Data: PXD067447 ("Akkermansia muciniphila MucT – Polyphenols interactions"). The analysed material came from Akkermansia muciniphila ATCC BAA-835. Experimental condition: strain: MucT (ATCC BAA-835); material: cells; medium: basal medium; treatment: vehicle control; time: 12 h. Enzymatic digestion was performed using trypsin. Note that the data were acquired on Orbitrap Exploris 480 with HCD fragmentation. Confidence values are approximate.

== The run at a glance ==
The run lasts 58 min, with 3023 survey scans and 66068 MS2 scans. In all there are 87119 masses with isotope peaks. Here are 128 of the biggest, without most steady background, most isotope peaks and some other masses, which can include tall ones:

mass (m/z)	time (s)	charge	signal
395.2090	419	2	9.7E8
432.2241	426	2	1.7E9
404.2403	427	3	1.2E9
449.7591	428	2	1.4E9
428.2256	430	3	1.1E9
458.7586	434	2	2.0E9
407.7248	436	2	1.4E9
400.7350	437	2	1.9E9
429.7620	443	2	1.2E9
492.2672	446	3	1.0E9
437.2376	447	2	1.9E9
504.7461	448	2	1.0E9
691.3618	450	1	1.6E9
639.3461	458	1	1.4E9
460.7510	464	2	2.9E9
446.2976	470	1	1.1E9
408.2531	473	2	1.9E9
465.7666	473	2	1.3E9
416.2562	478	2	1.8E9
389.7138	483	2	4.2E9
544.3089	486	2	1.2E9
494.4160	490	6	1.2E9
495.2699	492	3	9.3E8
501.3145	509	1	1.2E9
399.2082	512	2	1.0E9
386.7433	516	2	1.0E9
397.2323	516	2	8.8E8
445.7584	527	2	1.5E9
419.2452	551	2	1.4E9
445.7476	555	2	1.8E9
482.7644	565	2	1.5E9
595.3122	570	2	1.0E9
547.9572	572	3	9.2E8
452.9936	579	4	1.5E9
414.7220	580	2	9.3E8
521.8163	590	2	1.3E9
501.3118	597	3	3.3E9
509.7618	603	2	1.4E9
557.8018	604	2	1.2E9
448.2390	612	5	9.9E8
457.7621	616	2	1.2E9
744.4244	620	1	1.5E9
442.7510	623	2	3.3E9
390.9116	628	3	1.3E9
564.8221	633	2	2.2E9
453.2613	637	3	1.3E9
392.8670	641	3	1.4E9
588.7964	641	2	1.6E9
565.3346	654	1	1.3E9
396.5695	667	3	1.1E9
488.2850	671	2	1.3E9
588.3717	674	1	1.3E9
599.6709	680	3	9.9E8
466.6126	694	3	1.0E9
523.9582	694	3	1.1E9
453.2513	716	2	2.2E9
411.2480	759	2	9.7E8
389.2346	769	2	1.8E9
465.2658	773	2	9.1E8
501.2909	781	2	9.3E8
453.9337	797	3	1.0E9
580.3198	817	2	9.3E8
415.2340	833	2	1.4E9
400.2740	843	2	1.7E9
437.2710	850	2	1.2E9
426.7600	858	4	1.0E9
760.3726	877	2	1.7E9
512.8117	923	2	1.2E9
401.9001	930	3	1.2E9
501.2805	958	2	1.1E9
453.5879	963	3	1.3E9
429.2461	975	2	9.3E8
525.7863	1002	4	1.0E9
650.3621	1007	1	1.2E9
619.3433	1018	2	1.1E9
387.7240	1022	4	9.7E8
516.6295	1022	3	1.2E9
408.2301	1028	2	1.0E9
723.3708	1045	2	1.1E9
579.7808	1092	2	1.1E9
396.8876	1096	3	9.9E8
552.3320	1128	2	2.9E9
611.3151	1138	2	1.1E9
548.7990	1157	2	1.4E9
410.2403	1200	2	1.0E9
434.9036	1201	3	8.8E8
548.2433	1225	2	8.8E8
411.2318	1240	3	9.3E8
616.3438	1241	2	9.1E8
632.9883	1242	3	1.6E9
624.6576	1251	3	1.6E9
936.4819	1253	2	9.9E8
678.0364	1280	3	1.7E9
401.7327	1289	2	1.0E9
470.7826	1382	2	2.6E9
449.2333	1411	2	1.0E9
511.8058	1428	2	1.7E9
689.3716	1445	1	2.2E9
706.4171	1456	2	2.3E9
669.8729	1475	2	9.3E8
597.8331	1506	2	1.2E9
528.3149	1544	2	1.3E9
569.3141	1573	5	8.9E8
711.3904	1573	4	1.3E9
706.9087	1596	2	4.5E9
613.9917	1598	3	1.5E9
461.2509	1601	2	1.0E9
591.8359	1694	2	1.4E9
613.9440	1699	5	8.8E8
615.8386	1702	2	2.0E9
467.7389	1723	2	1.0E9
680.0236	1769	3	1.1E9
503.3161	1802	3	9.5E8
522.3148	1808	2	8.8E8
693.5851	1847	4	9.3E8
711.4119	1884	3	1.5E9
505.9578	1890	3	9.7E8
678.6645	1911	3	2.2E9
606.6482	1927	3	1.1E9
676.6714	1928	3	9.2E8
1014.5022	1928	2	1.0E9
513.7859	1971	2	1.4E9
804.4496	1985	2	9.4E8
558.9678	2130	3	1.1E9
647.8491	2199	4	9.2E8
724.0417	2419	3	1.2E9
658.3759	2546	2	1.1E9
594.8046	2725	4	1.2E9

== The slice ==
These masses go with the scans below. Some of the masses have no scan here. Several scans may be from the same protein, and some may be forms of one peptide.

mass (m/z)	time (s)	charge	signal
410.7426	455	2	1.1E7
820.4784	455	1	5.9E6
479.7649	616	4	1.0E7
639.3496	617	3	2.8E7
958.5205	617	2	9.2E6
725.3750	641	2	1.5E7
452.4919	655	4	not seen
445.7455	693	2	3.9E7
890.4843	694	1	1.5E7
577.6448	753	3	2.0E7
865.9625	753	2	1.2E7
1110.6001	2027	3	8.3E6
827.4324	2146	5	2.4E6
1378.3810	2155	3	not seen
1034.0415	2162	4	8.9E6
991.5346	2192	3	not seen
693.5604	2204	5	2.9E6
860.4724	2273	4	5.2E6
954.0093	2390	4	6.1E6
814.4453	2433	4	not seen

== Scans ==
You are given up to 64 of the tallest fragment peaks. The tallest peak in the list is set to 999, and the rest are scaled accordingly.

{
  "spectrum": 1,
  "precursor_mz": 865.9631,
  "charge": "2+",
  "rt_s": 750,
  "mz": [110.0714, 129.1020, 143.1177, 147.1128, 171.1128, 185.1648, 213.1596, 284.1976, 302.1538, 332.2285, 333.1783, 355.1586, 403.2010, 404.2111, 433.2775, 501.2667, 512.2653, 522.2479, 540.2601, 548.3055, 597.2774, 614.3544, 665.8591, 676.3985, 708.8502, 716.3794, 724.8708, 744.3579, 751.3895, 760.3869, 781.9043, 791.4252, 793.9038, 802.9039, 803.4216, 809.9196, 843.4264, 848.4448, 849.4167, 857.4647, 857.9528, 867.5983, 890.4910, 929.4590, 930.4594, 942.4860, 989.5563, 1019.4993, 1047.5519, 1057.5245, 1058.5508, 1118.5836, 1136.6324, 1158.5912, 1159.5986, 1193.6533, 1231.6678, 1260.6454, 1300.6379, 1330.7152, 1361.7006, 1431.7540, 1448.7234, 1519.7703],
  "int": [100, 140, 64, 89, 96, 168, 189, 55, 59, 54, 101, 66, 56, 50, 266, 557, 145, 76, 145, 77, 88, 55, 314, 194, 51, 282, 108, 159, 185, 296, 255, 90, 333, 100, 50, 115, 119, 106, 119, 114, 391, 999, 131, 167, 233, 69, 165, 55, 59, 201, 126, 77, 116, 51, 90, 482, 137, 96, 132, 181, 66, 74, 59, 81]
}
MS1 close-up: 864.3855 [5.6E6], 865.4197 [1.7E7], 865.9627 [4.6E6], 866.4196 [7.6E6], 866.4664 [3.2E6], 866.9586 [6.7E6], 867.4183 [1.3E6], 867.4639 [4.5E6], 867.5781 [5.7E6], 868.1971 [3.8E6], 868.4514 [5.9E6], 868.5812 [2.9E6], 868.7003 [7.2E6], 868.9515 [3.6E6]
Candidate peptides:
#1 IVASTTTKGEEIPAGEK (confidence 99%)
Source protein: Glycoside hydrolase family 2 sugar binding (Amuc_0290, B2UMS6)
Labelled peaks:
ion	m/z
y1-H2O+	129.1020
y1+	147.1128
a2+	185.1648
b2+	213.1596
b3+	284.1976
y3+	333.1783
y4+	404.2111
y5+	501.2667
y6+	614.3544
y9+	929.4590
y11+	1158.5912

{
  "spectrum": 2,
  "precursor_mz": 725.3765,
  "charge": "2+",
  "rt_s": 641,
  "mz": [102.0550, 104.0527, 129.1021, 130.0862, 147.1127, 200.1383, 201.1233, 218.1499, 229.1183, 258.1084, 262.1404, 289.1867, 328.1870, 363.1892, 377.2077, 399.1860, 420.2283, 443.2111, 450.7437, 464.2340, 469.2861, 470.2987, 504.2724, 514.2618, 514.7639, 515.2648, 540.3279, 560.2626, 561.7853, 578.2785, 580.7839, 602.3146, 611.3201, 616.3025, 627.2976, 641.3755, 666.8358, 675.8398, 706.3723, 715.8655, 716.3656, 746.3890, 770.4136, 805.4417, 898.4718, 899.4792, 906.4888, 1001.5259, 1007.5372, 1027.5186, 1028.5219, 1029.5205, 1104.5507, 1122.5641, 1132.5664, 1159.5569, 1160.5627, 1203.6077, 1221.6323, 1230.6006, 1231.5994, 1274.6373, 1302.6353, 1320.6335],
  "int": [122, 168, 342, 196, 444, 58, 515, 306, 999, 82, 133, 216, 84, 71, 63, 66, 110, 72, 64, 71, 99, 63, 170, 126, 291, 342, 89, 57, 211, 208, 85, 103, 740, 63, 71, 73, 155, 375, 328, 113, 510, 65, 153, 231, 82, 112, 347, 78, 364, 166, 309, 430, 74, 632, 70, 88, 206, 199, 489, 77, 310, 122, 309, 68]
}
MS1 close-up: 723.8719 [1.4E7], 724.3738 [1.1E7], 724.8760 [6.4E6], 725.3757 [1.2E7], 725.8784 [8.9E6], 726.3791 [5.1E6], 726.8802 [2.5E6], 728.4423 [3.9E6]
Candidate peptides:
#1 VEVDTTVKNTTDK (confidence 99%)
Source protein: Glycoside hydrolase family 2 sugar binding (Amuc_0290, B2UMS6)
Labelled peaks:
ion	m/z
immonium E	102.0550
y1-H2O+	129.1021
y1-NH3+	130.0862
y1+	147.1127
a2+	201.1233
b2+	229.1183
y2+	262.1404
b3+	328.1870
y3+	363.1892
b4+	443.2111
y4+	464.2340
y9++	504.2724
y5-H2O+	560.2626
y10++	561.7853
y5+	578.2785
y11-H2O++	602.3146
y11++	611.3201
b6-H2O+	627.2976
y12-H2O++	666.8358
y12++	675.8398
y6+	706.3723
prec-H2O++	716.3656
y7+	805.4417
y8+	906.4888
y9+	1007.5372
y10-H2O+	1104.5507
y10+	1122.5641
y11+	1221.6323
Likely co-fragmented peptide: RAAAVATEQEMAAK, 2+, precursor 723.87. Ions: y2+ 218.1499, y3+ 289.1867, y4+ 420.2283, b5+ 469.2861, b6+ 540.3279, b7+ 641.3755, b8+ 770.4136, b9+ 898.4718, b10+ 1027.5186

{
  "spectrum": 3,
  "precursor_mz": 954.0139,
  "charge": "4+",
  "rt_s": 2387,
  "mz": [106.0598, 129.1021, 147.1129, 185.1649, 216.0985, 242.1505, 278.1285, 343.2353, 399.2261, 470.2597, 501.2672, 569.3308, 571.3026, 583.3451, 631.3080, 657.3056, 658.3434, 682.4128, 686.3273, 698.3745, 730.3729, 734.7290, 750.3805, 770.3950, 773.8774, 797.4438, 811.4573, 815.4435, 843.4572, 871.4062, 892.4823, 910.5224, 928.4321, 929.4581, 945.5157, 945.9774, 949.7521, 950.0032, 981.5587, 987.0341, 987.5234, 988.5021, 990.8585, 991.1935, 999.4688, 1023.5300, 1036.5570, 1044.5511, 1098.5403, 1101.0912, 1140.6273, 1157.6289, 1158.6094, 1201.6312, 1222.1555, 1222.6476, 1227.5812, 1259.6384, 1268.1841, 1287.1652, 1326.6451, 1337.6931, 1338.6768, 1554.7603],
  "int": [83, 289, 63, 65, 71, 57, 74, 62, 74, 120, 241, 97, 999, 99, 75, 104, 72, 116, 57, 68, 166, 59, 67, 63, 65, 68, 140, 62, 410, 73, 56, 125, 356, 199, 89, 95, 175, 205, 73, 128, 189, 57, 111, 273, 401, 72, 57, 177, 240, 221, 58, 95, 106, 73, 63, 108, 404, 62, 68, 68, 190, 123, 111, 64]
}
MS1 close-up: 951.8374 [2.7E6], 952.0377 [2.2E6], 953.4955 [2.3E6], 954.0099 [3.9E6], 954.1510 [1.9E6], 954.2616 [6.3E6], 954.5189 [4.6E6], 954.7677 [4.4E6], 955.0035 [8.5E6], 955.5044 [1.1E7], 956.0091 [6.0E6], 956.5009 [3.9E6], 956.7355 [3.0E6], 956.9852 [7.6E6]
Against scan 1, the neutral mass is about 2082.11 Da heavier. Shared peaks include scan 1's y1+, y5+, y9+ and y11+.
Candidate peptides:
#1 NTTDKAVIPTVTEEILDGGKIVASTTTKGEEIPAGEK (confidence 90%)
Source protein: Glycoside hydrolase family 2 sugar binding (Amuc_0290, B2UMS6)
Labelled peaks:
ion	m/z
y1-H2O+	129.1021
y1+	147.1129
b2+	216.0985
internal-PTVT	399.2261
y5+	501.2672
b6+	631.3080
internal-PTVTEE	657.3056
b7+	730.3729
b14++	750.3805
b8+	843.4572
y9+	929.4581
prec-NH3++++	949.7521
y19-NH3++	950.0032
y20++	987.0341
y29+++	990.8585
y29+++ 13C	991.1935
y21++	1044.5511
y22++	1101.0912
b11+	1140.6273
y23++	1157.6289
y11+	1158.6094
y24++	1222.1555
y24++ 13C	1222.6476
y12+	1259.6384
Likely co-fragmented peptide: ALGLDLVEVAGNADPPVCR, 2+, precursor 955.00. Ions: b3+ 242.1505, y2+ 278.1285, b5+ 470.2597, y5+ 571.3026, b6+ 583.3451, b7+ 682.4128, y6+ 686.3273, b8+ 811.4573, y8+ 871.4062, b9+ 910.5224, y9+ 928.4321, b10+ 981.5587, y10+ 999.4688, y11+ 1098.5403, y12+ 1227.5812, y13+ 1326.6451, y15+ 1554.7603

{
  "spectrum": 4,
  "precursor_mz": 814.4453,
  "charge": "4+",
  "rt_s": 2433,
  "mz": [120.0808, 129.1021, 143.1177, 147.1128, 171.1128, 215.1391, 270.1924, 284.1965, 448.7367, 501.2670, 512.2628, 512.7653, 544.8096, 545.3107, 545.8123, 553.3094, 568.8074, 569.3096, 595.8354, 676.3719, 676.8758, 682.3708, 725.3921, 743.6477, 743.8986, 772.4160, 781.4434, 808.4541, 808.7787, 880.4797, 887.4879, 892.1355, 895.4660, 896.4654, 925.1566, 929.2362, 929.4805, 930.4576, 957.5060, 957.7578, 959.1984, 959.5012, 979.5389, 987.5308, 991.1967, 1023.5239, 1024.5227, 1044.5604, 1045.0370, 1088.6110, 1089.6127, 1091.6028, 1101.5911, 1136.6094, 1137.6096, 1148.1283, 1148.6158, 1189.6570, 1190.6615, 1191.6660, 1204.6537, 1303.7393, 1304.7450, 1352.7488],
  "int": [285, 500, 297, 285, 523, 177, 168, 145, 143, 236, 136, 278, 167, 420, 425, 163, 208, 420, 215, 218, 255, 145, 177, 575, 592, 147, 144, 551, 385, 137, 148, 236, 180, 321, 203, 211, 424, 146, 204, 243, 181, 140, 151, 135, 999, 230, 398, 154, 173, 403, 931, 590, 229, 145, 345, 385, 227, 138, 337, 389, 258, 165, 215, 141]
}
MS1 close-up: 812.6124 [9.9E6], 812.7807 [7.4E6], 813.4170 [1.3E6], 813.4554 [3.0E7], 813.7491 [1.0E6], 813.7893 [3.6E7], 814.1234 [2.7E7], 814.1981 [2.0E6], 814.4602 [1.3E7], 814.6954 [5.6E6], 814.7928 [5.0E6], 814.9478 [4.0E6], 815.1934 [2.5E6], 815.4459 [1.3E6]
Candidate peptides:
#1 AVIPTVTEEILDGGKIVASTTTKGEEIPAGEK with an M+1 precursor (confidence 60%)
#2 other (confidence 40%)
Source protein: Glycoside hydrolase family 2 sugar binding (Amuc_0290, B2UMS6), if the peptide is right
Labelled peaks:
ion	m/z
y1-H2O+	129.1021
a2+	143.1177
y1+	147.1128
b2+	171.1128
b3+	284.1965
y5+	501.2670
y23-H2O++	1148.6158
b24++	1191.6660

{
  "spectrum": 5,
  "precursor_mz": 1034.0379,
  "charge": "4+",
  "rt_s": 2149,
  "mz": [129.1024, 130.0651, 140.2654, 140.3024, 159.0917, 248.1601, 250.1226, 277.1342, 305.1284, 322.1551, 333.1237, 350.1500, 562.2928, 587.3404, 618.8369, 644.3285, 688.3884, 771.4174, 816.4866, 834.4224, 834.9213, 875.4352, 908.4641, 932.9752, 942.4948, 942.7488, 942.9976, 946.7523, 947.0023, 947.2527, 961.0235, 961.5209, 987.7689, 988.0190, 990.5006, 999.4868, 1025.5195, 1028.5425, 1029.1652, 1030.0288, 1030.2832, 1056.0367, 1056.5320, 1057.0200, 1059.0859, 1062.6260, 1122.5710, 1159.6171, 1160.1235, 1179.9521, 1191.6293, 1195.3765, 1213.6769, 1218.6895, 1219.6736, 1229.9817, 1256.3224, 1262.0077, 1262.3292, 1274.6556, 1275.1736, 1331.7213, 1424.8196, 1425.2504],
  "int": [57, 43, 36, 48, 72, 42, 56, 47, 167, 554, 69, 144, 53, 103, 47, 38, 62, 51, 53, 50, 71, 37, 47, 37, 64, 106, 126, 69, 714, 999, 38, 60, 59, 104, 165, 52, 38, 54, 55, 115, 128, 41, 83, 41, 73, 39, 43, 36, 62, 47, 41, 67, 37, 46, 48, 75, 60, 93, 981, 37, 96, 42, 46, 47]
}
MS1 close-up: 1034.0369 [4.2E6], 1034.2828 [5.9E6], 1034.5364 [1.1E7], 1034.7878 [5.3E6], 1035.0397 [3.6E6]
Candidate peptides:
#1 WYPGGGIYRHVWLTESNPVHIEHWGVFVKTPEITK (confidence 90%)
Source protein: Glycoside hydrolase family 2 sugar binding (Amuc_0290, B2UMS6)
Labelled peaks:
ion	m/z
y1-H2O+	129.1024
immonium W	159.0917
y2+	248.1601
a2+	322.1551
b2+	350.1500
y5+	587.3404
y6+	688.3884
y13++	771.4174
y7+	816.4866
b14-H2O++	834.9213
b15++	908.4641
y33++++	946.7523
y16++	961.0235
y16++ 13C	961.5209
y26+++	1028.5425
y18++	1059.0859
y9+	1062.6260
y20++	1159.6171
y20++ 13C	1160.1235
y30+++	1191.6293
y11+	1218.6895
y33+++	1262.0077
y22++	1274.6556

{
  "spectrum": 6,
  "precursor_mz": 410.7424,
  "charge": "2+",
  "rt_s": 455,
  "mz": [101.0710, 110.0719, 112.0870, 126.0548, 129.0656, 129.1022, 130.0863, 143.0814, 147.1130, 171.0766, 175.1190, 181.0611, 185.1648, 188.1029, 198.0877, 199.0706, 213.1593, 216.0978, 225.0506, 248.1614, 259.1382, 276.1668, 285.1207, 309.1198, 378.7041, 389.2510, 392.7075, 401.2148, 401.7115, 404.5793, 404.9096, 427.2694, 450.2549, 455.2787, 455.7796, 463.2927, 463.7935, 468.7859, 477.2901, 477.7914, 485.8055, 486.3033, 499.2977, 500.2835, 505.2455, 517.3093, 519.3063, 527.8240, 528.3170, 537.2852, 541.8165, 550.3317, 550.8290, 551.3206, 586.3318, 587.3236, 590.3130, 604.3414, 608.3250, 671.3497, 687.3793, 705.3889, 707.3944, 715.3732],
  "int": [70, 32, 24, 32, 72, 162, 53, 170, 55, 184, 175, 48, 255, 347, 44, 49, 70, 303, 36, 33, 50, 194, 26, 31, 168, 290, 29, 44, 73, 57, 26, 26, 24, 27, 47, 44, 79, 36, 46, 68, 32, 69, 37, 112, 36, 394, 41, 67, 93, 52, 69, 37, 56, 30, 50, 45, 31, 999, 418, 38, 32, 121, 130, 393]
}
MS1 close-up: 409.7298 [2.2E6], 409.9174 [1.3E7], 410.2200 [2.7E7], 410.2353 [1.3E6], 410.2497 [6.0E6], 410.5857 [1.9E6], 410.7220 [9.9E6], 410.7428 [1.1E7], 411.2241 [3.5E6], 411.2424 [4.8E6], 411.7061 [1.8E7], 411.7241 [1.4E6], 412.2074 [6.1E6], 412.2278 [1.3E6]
Candidate peptides:
#1 IVASTTTK (confidence 99%)
Source protein: Glycoside hydrolase family 2 sugar binding (Amuc_0290, B2UMS6)
Labelled peaks:
ion	m/z
y1-H2O+	129.1022
y1-NH3+	130.0863
y1+	147.1130
a2+	185.1648
b2+	213.1593
y2+	248.1614
y4+	450.2549
y5+	537.2852
y6-H2O+	590.3130
y6+	608.3250
y7+	707.3944

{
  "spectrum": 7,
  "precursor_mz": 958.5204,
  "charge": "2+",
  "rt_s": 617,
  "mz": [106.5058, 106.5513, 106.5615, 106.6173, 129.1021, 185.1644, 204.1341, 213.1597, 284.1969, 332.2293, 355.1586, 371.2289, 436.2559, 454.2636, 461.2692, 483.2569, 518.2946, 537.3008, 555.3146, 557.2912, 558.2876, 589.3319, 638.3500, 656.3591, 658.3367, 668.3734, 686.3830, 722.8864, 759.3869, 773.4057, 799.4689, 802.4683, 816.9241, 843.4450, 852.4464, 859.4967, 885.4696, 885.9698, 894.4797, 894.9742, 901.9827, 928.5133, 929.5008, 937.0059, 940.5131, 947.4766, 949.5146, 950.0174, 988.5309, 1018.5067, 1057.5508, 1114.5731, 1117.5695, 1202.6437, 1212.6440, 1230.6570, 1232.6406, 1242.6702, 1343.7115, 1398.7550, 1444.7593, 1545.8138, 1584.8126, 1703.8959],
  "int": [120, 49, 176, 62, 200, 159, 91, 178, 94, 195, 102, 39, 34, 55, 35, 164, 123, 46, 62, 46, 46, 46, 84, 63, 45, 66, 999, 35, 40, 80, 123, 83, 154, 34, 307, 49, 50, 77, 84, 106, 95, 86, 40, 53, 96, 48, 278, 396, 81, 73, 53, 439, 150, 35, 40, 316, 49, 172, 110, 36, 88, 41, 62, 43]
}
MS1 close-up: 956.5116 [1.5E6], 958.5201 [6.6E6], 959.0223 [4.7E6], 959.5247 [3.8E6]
Compared with scan 1, this peptide measures about 185.11 Da heavier. Recurring here: that scan's b2+ and b3+. Shifted by that mass: that scan's y1+ to 332.2293 (y3+ here), y3+ to 518.2946 (y5+ here), y4+ to 589.3319 (y6+ here), y5+ to 686.3830 (y7+ here), y6+ to 799.4689 (y8+ here).
Candidate peptides:
#1 IVASTTTKGEEIPAGEKGK (confidence 99%)
Source protein: Glycoside hydrolase family 2 sugar binding (Amuc_0290, B2UMS6)
Labelled peaks:
ion	m/z
y1-H2O+	129.1021
a2+	185.1644
y2+	204.1341
b2+	213.1597
b3+	284.1969
y3+	332.2293
internal-PAGE	355.1586
b4+	371.2289
b5-H2O+	454.2636
y4+	461.2692
internal-PAGEK	483.2569
y5+	518.2946
b6-H2O+	555.3146
y6+	589.3319
b7-H2O+	656.3591
y7-H2O+	668.3734
y7+	686.3830
y14++	722.8864
y15++	773.4057
y8+	799.4689
b8+	802.4683
y16++	816.9241
y17-H2O++	843.4450
y17++	852.4464
b9+	859.4967
b18++	885.4696
b18++ 13C	885.9698
y18++	901.9827
y9+	928.5133
prec-H2O++	949.5146
prec-NH3++	950.0174
b10+	988.5309
y10+	1057.5508
y11+	1114.5731
b11+	1117.5695
b12-H2O+	1212.6440
b12+	1230.6570
y12+	1242.6702
y13+	1343.7115
b14+	1398.7550
y14+	1444.7593
y15+	1545.8138
b16+	1584.8126
y17+	1703.8959

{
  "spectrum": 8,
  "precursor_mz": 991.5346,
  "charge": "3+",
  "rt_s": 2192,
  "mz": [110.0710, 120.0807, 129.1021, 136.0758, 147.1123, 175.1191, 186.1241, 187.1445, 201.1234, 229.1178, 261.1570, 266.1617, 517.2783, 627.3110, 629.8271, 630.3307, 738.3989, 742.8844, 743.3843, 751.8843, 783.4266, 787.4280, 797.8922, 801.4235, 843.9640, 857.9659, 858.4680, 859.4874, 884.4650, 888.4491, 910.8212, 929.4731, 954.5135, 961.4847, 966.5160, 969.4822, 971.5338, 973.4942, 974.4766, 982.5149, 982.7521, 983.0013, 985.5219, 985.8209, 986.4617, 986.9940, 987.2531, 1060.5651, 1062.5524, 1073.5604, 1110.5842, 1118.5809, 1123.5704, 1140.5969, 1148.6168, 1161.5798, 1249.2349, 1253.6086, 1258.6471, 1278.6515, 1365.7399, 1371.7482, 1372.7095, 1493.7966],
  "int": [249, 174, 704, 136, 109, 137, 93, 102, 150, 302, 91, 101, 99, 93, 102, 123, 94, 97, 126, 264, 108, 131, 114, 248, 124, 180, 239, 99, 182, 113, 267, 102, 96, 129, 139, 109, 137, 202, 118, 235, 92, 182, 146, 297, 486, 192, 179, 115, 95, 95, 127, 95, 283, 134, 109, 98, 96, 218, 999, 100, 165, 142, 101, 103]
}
Candidate peptides:
#1 VEVDTTVKNTTDKAVIPTVTEEILDGGK (confidence 90%)
Source protein: Glycoside hydrolase family 2 sugar binding (Amuc_0290, B2UMS6)
Labelled peaks:
ion	m/z
y1-H2O+	129.1021
y1+	147.1123
y2-H2O+	186.1241
a2+	201.1234
b2+	229.1178
y3+	261.1570
b6-H2O+	627.3110
y12++	629.8271
y12++ 13C	630.3307
b14-H2O++	742.8844
b14-NH3++	743.3843
b14++	751.8843
b15++	801.4235
b16++	857.9659
b16++ 13C	858.4680
y17-NH3++	884.4650
y9+	961.4847
b9-NH3+	969.4822
prec-H2O+++	985.5219
y10+	1060.5651
y11+	1161.5798
y12+	1258.6471
y13+	1371.7482
y26++	1372.7095

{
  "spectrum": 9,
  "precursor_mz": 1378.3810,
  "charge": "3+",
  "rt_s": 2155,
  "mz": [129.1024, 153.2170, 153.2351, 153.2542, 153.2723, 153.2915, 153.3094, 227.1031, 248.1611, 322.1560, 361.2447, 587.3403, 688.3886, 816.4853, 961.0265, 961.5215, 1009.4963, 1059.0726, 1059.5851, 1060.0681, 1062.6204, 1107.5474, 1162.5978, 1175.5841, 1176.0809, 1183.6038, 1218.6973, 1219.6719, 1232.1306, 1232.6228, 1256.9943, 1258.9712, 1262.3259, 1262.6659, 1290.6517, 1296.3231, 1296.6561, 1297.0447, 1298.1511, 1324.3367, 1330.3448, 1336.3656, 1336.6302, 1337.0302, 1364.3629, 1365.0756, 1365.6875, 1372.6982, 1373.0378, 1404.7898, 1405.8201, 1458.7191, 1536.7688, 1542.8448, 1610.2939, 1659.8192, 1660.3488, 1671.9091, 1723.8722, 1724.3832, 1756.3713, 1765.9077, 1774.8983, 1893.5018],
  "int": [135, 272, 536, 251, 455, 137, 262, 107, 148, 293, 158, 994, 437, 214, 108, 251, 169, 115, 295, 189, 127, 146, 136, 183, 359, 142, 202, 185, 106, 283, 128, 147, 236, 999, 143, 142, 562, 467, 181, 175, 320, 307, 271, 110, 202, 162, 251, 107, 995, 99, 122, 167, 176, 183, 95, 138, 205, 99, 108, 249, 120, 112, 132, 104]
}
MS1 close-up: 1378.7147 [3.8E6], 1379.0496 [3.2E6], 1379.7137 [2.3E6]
Same neutral mass as scan 5, in a different charge state and at about the same time. The peaks in common include scan 5's y2+, y5+, y6+, y7+, y9+, y11+, y16++ and y18++.
Candidate peptides:
#1 WYPGGGIYRHVWLTESNPVHIEHWGVFVKTPEITK (confidence 90%)
Source protein: Glycoside hydrolase family 2 sugar binding (Amuc_0290, B2UMS6)
Labelled peaks:
ion	m/z
y1-H2O+	129.1024
y2+	248.1611
a2+	322.1560
y3+	361.2447
y5+	587.3403
y6+	688.3886
y7+	816.4853
y16++	961.0265
y18++	1059.0726
y9+	1062.6204
b20++	1175.5841
b20++ 13C	1176.0809
y11+	1218.6973
b21++	1232.1306
b21++ 13C	1232.6228
b22++	1296.6561
prec-NH3+++	1372.6982
y12+	1404.7898

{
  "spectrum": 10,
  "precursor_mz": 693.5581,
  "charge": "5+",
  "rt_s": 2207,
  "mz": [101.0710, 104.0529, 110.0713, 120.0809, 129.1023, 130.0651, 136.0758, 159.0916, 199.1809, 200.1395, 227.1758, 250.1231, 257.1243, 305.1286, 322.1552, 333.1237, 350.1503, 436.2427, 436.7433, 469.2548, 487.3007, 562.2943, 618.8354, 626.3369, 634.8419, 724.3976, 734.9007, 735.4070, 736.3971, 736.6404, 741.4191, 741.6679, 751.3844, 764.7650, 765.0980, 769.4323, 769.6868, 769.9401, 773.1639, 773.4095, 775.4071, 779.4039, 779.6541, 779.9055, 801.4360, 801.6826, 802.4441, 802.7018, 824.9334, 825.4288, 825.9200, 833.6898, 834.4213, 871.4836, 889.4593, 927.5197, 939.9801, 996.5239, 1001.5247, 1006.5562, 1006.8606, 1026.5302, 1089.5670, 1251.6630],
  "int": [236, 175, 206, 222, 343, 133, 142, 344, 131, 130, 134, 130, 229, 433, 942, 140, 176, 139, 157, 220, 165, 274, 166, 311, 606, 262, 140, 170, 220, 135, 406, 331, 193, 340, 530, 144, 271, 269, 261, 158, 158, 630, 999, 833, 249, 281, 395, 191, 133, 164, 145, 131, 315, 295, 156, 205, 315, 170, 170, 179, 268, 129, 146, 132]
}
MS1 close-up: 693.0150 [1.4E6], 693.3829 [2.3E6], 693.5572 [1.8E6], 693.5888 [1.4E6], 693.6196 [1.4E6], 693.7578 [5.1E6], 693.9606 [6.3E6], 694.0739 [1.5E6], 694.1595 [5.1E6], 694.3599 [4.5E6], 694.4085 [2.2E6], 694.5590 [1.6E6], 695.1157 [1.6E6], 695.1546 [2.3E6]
Relative to scan 5, the neutral mass is about 669.37 Da lighter. Recurring here: that scan's b2+. Moved by the same mass, divided by the ion's charge: that scan's y13++ to 436.7433 (y7++ here), y16++ to 626.3369 (y10++ here), y18++ to 724.3976 (y12++ here), y20++ to 824.9334 (y14++ here), y22++ to 939.9801 (y16++ here).
Candidate peptides:
#1 WYPGGGIYRHVWLTESNPVHIEHWGVFVK (confidence 90%)
Source protein: Glycoside hydrolase family 2 sugar binding (Amuc_0290, B2UMS6)
Labelled peaks:
ion	m/z
immonium H	110.0713
immonium F	120.0809
y1-H2O+	129.1023
immonium Y	136.0758
immonium W	159.0916
a2+	322.1552
b2+	350.1503
y7++	436.7433
y10++	626.3369
y12++	724.3976
y14++	824.9334
y14++ 13C	825.4288
y15++	889.4593
y16++	939.9801
y17++	996.5239
y8+	1001.5247
y18++	1089.5670
y10+	1251.6630

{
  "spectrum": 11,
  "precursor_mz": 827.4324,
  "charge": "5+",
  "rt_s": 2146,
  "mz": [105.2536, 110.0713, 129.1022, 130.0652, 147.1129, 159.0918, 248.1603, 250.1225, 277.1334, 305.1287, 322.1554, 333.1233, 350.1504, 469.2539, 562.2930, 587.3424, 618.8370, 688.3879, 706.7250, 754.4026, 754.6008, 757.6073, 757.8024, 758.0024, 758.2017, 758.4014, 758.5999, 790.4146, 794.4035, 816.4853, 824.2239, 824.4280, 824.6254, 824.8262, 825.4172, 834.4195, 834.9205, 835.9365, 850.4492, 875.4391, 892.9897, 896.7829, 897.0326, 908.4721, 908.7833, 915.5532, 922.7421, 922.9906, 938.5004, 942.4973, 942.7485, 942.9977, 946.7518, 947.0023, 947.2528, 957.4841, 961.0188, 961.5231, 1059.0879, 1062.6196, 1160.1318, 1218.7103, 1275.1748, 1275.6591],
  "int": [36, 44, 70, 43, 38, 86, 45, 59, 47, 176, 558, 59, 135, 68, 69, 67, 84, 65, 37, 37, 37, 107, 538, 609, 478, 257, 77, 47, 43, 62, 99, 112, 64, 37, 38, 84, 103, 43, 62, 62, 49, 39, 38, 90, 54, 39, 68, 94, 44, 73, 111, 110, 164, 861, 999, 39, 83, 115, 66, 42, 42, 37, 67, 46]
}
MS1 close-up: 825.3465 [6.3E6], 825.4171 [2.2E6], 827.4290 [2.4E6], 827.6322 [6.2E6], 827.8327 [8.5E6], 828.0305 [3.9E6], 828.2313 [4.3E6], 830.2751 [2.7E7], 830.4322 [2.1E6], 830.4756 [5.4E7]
Same neutral mass as scan 5, in a different charge state and at about the same time. Recurring here: scan 5's y2+, y5+, y6+, y7+, y9+, y11+, y16++ and y18++.
Candidate peptides:
#1 WYPGGGIYRHVWLTESNPVHIEHWGVFVKTPEITK (confidence 90%)
Source protein: Glycoside hydrolase family 2 sugar binding (Amuc_0290, B2UMS6)
Labelled peaks:
ion	m/z
immonium H	110.0713
y1-H2O+	129.1022
y1+	147.1129
immonium W	159.0918
y2+	248.1603
a2+	322.1554
b2+	350.1504
y5+	587.3424
y6+	688.3879
y7+	816.4853
b14-H2O++	834.9205
y8+	915.5532
y16++	961.0188
y16++ 13C	961.5231
y18++	1059.0879
y9+	1062.6196
y11+	1218.7103

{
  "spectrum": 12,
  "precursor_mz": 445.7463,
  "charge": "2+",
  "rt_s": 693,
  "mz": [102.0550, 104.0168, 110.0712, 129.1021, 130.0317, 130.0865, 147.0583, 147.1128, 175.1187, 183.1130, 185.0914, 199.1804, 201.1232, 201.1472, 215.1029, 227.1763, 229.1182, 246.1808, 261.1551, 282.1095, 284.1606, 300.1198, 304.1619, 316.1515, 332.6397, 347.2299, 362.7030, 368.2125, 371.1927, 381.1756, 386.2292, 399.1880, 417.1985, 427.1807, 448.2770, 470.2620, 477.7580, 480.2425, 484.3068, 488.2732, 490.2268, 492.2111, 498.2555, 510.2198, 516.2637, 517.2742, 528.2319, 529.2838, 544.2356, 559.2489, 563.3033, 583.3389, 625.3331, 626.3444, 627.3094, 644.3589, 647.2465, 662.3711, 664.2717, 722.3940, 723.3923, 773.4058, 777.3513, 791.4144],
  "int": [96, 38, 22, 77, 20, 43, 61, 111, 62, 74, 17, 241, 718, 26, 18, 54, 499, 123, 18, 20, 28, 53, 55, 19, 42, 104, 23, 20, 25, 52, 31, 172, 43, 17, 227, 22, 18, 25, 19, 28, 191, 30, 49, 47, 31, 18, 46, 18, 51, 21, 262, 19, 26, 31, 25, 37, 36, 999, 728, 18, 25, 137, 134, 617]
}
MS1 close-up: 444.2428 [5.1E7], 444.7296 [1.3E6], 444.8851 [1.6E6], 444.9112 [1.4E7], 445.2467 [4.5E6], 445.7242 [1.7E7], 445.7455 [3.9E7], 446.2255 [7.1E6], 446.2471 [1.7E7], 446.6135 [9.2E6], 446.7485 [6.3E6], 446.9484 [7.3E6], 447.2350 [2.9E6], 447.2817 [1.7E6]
Against scan 2, the neutral mass is about 559.26 Da lighter. The peaks in common include that scan's b2+ and y1+. Shifted by that mass: that scan's y7+ to 246.1808 (y2+ here), y8+ to 347.2299 (y3+ here), y9+ to 448.2770 (y4+ here), y10+ to 563.3033 (y5+ here), y11+ to 662.3711 (y6+ here).
Candidate peptides:
#1 VEVDTTVK (confidence 99%)
Source protein: Glycoside hydrolase family 2 sugar binding (Amuc_0290, B2UMS6)
Labelled peaks:
ion	m/z
immonium E	102.0550
y1-H2O+	129.1021
y1-NH3+	130.0865
y1+	147.1128
a2+	201.1232
internal-VD	215.1029
b2+	229.1182
y2+	246.1808
internal-VDT	316.1515
y3+	347.2299
internal-VDTT	417.1985
y4+	448.2770
y5+	563.3033
y6-H2O+	644.3589
y6+	662.3711
y7-H2O+	773.4058
y7+	791.4144

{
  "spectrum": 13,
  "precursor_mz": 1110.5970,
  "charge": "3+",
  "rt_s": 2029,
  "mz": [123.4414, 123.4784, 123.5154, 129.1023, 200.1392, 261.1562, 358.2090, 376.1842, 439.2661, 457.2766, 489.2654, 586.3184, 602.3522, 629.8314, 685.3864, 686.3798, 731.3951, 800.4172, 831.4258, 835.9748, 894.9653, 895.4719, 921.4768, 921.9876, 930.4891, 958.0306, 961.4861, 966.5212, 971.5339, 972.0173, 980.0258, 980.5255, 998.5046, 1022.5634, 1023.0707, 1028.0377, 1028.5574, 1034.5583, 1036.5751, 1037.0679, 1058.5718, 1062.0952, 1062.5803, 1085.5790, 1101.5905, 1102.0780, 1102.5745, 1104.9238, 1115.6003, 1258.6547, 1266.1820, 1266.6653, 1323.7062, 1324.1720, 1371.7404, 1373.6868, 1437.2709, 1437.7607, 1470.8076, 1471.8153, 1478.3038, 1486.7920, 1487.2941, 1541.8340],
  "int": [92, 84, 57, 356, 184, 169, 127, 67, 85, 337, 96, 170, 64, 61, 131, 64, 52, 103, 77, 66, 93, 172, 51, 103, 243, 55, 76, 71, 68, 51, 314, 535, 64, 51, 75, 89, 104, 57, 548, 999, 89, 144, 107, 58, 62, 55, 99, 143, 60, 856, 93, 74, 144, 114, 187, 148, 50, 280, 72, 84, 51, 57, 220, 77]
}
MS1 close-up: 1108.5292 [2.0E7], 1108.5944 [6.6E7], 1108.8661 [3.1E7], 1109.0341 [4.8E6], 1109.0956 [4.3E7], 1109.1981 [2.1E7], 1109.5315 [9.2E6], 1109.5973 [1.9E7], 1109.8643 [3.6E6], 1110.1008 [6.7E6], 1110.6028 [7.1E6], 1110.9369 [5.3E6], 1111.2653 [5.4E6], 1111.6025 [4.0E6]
Relative to scan 8, this peptide measures about 357.19 Da heavier. The peaks in common include scan 8's y3+, y9+, y12+, y12++ and y13+. Shifted by that mass, divided by the ion's charge: scan 8's b2+ to 586.3184 (b6+ here), b14++ to 930.4891 (b18++ here), b15++ to 980.0258 (b19++ here), b16++ to 1036.5751 (b20++ here).
Candidate peptides:
#1 SAAKVEVDTTVKNTTDKAVIPTVTEEILDGGK (confidence 99%)
Source protein: Glycoside hydrolase family 2 sugar binding (Amuc_0290, B2UMS6)
Labelled peaks:
ion	m/z
y1-H2O+	129.1023
internal-AK	200.1392
y3+	261.1562
b4+	358.2090
y4+	376.1842
b5-H2O+	439.2661
b5+	457.2766
y5+	489.2654
b6+	586.3184
y6+	602.3522
y12++	629.8314
b7+	685.3864
y13++	686.3798
y7+	731.3951
b8+	800.4172
b17++	894.9653
b17++ 13C	895.4719
b18++	930.4891
y9+	961.4861
b19++	980.0258
b19++ 13C	980.5255
b20++	1036.5751
b20++ 13C	1037.0679
b11+	1101.5905
prec-NH3+++	1104.9238
y12+	1258.6547
y13+	1371.7404
y14+	1470.8076
y14+ 13C	1471.8153
y28++	1486.7920
y15+	1541.8340

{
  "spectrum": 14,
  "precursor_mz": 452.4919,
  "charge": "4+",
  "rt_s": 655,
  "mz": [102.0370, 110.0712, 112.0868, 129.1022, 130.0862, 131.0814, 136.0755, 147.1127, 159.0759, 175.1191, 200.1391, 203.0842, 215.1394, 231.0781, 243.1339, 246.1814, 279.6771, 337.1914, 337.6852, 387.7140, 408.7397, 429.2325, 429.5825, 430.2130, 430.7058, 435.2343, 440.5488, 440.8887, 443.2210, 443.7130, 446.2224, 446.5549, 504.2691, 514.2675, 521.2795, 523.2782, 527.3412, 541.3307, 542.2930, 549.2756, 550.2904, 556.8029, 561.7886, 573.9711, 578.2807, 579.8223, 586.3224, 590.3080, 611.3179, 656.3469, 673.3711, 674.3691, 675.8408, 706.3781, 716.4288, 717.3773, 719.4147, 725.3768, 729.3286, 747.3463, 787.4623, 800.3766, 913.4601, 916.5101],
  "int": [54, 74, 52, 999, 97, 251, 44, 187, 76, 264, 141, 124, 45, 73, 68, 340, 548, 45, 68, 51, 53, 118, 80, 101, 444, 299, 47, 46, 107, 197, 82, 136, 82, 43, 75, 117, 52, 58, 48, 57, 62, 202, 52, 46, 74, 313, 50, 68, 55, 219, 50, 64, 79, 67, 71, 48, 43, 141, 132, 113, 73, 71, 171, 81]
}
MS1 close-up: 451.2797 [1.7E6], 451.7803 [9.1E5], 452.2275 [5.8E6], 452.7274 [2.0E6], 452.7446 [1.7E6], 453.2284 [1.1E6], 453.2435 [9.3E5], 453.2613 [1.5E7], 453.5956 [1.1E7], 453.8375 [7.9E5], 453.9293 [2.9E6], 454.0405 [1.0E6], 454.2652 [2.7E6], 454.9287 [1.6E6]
Relative to scan 2, this peptide measures about 357.20 Da heavier. Recurring here: that scan's y1+, y5+, y6+, y9++, y10++, y11++ and y12++. Moved by the same mass: scan 2's b2+ to 586.3224 (b6+ here).
Candidate peptides:
#1 SAAKVEVDTTVKNTTDK (confidence 99%)
Source protein: Glycoside hydrolase family 2 sugar binding (Amuc_0290, B2UMS6)
Labelled peaks:
ion	m/z
y1-H2O+	129.1022
y1-NH3+	130.0862
a2+	131.0814
y1+	147.1127
b2+	159.0759
y4-H2O+	446.2224
y9++	504.2691
b11-H2O++	542.2930
y15+++	550.2904
y10++	561.7886
y16+++	573.9711
y5+	578.2807
b6+	586.3224
y11++	611.3179
y12++	675.8408
y6+	706.3781
y13++	725.3768

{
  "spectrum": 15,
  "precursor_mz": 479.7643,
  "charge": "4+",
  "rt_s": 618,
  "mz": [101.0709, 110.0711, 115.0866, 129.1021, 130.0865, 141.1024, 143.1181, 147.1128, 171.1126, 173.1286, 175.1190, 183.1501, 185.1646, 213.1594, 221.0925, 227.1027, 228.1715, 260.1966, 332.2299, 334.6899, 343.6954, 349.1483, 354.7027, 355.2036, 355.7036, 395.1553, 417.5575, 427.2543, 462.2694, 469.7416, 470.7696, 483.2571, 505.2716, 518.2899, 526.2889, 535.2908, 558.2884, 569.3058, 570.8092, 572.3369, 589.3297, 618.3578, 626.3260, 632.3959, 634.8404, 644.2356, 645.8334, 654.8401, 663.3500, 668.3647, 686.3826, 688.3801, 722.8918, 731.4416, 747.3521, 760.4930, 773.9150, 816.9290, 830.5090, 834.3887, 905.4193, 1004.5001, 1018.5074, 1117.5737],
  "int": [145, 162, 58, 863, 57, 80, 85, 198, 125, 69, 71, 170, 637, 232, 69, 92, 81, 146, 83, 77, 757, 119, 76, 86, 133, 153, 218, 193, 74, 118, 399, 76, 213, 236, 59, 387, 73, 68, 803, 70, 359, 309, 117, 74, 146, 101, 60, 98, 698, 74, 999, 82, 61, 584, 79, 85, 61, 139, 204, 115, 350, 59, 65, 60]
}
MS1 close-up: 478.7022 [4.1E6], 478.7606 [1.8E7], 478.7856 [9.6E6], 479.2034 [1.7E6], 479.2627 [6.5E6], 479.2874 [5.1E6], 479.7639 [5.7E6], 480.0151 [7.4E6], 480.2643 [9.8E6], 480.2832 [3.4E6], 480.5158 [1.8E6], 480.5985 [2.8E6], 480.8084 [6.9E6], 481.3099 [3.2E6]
Same neutral mass as scan 7, in a different charge state and at about the same time. Recurring here: scan 7's b2+, b11+, y3+, y5+, y6+, y7+, y14++ and y16++.
Candidate peptides:
#1 IVASTTTKGEEIPAGEKGK (confidence 99%)
Source protein: Glycoside hydrolase family 2 sugar binding (Amuc_0290, B2UMS6)
Labelled peaks:
ion	m/z
y1-H2O+	129.1021
y1-NH3+	130.0865
y1+	147.1128
a2+	185.1646
b2+	213.1594
y3+	332.2299
y7-H2O++	334.6899
y7++	343.6954
internal-PAGEK	483.2571
y5+	518.2899
y6+	589.3297
y13-H2O++	663.3500
y7+	686.3826
y14++	722.8918
y16++	816.9290
b11+	1117.5737
Likely co-fragmented peptide: KVIITTAGR, 2+, precursor 479.81. Ions: y1+ 175.1190, b2+ 228.1715, y5+ 505.2716, y6+ 618.3578, y7+ 731.4416, y8+ 830.5090

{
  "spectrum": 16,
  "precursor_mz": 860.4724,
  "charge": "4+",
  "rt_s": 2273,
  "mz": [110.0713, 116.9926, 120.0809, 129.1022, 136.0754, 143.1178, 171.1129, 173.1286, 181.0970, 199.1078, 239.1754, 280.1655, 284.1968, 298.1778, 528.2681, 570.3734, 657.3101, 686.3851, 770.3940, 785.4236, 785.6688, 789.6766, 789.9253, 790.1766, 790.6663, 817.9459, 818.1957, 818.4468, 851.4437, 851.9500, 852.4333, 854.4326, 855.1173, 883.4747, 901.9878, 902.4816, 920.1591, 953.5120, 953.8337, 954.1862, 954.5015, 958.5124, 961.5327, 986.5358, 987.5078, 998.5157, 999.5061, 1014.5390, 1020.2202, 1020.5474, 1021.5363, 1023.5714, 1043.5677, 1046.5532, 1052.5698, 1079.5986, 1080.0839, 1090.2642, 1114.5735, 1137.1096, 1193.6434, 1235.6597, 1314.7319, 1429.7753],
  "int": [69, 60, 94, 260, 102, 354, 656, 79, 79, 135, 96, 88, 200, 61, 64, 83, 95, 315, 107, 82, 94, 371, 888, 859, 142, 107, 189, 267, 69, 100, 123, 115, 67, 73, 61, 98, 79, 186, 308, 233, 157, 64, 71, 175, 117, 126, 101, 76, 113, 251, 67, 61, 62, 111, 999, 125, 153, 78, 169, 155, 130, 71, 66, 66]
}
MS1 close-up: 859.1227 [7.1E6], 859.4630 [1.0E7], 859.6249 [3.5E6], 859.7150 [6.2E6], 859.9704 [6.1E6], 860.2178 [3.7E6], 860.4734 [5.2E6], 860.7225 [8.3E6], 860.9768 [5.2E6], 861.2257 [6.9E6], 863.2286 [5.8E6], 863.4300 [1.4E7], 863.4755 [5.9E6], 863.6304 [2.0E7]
Compared with scan 7, the neutral mass is about 1522.83 Da heavier. Shared peaks include scan 7's y7+, y11+, y17++ and y18++.
Candidate peptides:
#1 AVIPTVTEEILDGGKIVASTTTKGEEIPAGEKGK (confidence 90%)
Source protein: Glycoside hydrolase family 2 sugar binding (Amuc_0290, B2UMS6)
Labelled peaks:
ion	m/z
y1-H2O+	129.1022
a2+	143.1178
b2+	171.1129
internal-PTV-H2O	280.1655
b3+	284.1968
internal-PTV	298.1778
internal-PTVTE	528.2681
internal-PTVTEE	657.3101
y7+	686.3851
y31++++	789.6766
y31++++ 13C	789.9253
y31++++ 13C2	790.1766
y32++++	817.9459
y32++++ 13C	818.1957
y32++++ 13C2	818.4468
y17++	852.4333
y18++	901.9878
y18++ 13C	902.4816
y28+++	953.5120
y19++	958.5124
y29+++	986.5358
y30+++	1020.2202
y30+++ 13C	1020.5474
y31+++	1052.5698
y22++	1079.5986
y32+++	1090.2642
y11+	1114.5735
y23++	1137.1096
y24++	1193.6434
y26++	1314.7319
y28++	1429.7753

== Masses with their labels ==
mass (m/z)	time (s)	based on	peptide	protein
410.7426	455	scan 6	IVASTTTK	Glycoside hydrolase family 2 sugar binding (B2UMS6)
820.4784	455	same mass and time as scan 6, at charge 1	IVASTTTK	Glycoside hydrolase family 2 sugar binding (B2UMS6)
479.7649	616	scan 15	IVASTTTKGEEIPAGEKGK	Glycoside hydrolase family 2 sugar binding (B2UMS6)
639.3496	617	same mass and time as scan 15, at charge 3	IVASTTTKGEEIPAGEKGK	Glycoside hydrolase family 2 sugar binding (B2UMS6)
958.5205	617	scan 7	IVASTTTKGEEIPAGEKGK	Glycoside hydrolase family 2 sugar binding (B2UMS6)
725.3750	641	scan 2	VEVDTTVKNTTDK	Glycoside hydrolase family 2 sugar binding (B2UMS6)
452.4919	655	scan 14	SAAKVEVDTTVKNTTDK	Glycoside hydrolase family 2 sugar binding (B2UMS6)
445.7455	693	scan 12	VEVDTTVK	Glycoside hydrolase family 2 sugar binding (B2UMS6)
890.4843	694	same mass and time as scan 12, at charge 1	VEVDTTVK	Glycoside hydrolase family 2 sugar binding (B2UMS6)
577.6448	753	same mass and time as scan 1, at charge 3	IVASTTTKGEEIPAGEK	Glycoside hydrolase family 2 sugar binding (B2UMS6)
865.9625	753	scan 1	IVASTTTKGEEIPAGEK	Glycoside hydrolase family 2 sugar binding (B2UMS6)
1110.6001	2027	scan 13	SAAKVEVDTTVKNTTDKAVIPTVTEEILDGGK	Glycoside hydrolase family 2 sugar binding (B2UMS6)
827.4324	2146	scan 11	WYPGGGIYRHVWLTESNPVHIEHWGVFVKTPEITK	Glycoside hydrolase family 2 sugar binding (B2UMS6)
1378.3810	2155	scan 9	WYPGGGIYRHVWLTESNPVHIEHWGVFVKTPEITK	Glycoside hydrolase family 2 sugar binding (B2UMS6)
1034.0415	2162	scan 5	WYPGGGIYRHVWLTESNPVHIEHWGVFVKTPEITK	Glycoside hydrolase family 2 sugar binding (B2UMS6)
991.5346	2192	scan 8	VEVDTTVKNTTDKAVIPTVTEEILDGGK	Glycoside hydrolase family 2 sugar binding (B2UMS6)
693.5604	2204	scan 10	WYPGGGIYRHVWLTESNPVHIEHWGVFVK	Glycoside hydrolase family 2 sugar binding (B2UMS6)
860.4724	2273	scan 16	AVIPTVTEEILDGGKIVASTTTKGEEIPAGEKGK	Glycoside hydrolase family 2 sugar binding (B2UMS6)
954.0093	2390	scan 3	NTTDKAVIPTVTEEILDGGKIVASTTTKGEEIPAGEK	Glycoside hydrolase family 2 sugar binding (B2UMS6)
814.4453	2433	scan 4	AVIPTVTEEILDGGKIVASTTTKGEEIPAGEK with an M+1 precursor (uncertain)	Glycoside hydrolase family 2 sugar binding (B2UMS6), if the peptide is right

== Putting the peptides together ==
- Scans 1, 2, 3, 5, 6, 7, 8, 9, 10, 11, 12, 13, 14, 15 and 16: 12 peptides of Glycoside hydrolase family 2 sugar binding (Amuc_0290, B2UMS6). These scans cover residues 319-404 of its 986 residues. Scan 4 may belong here too.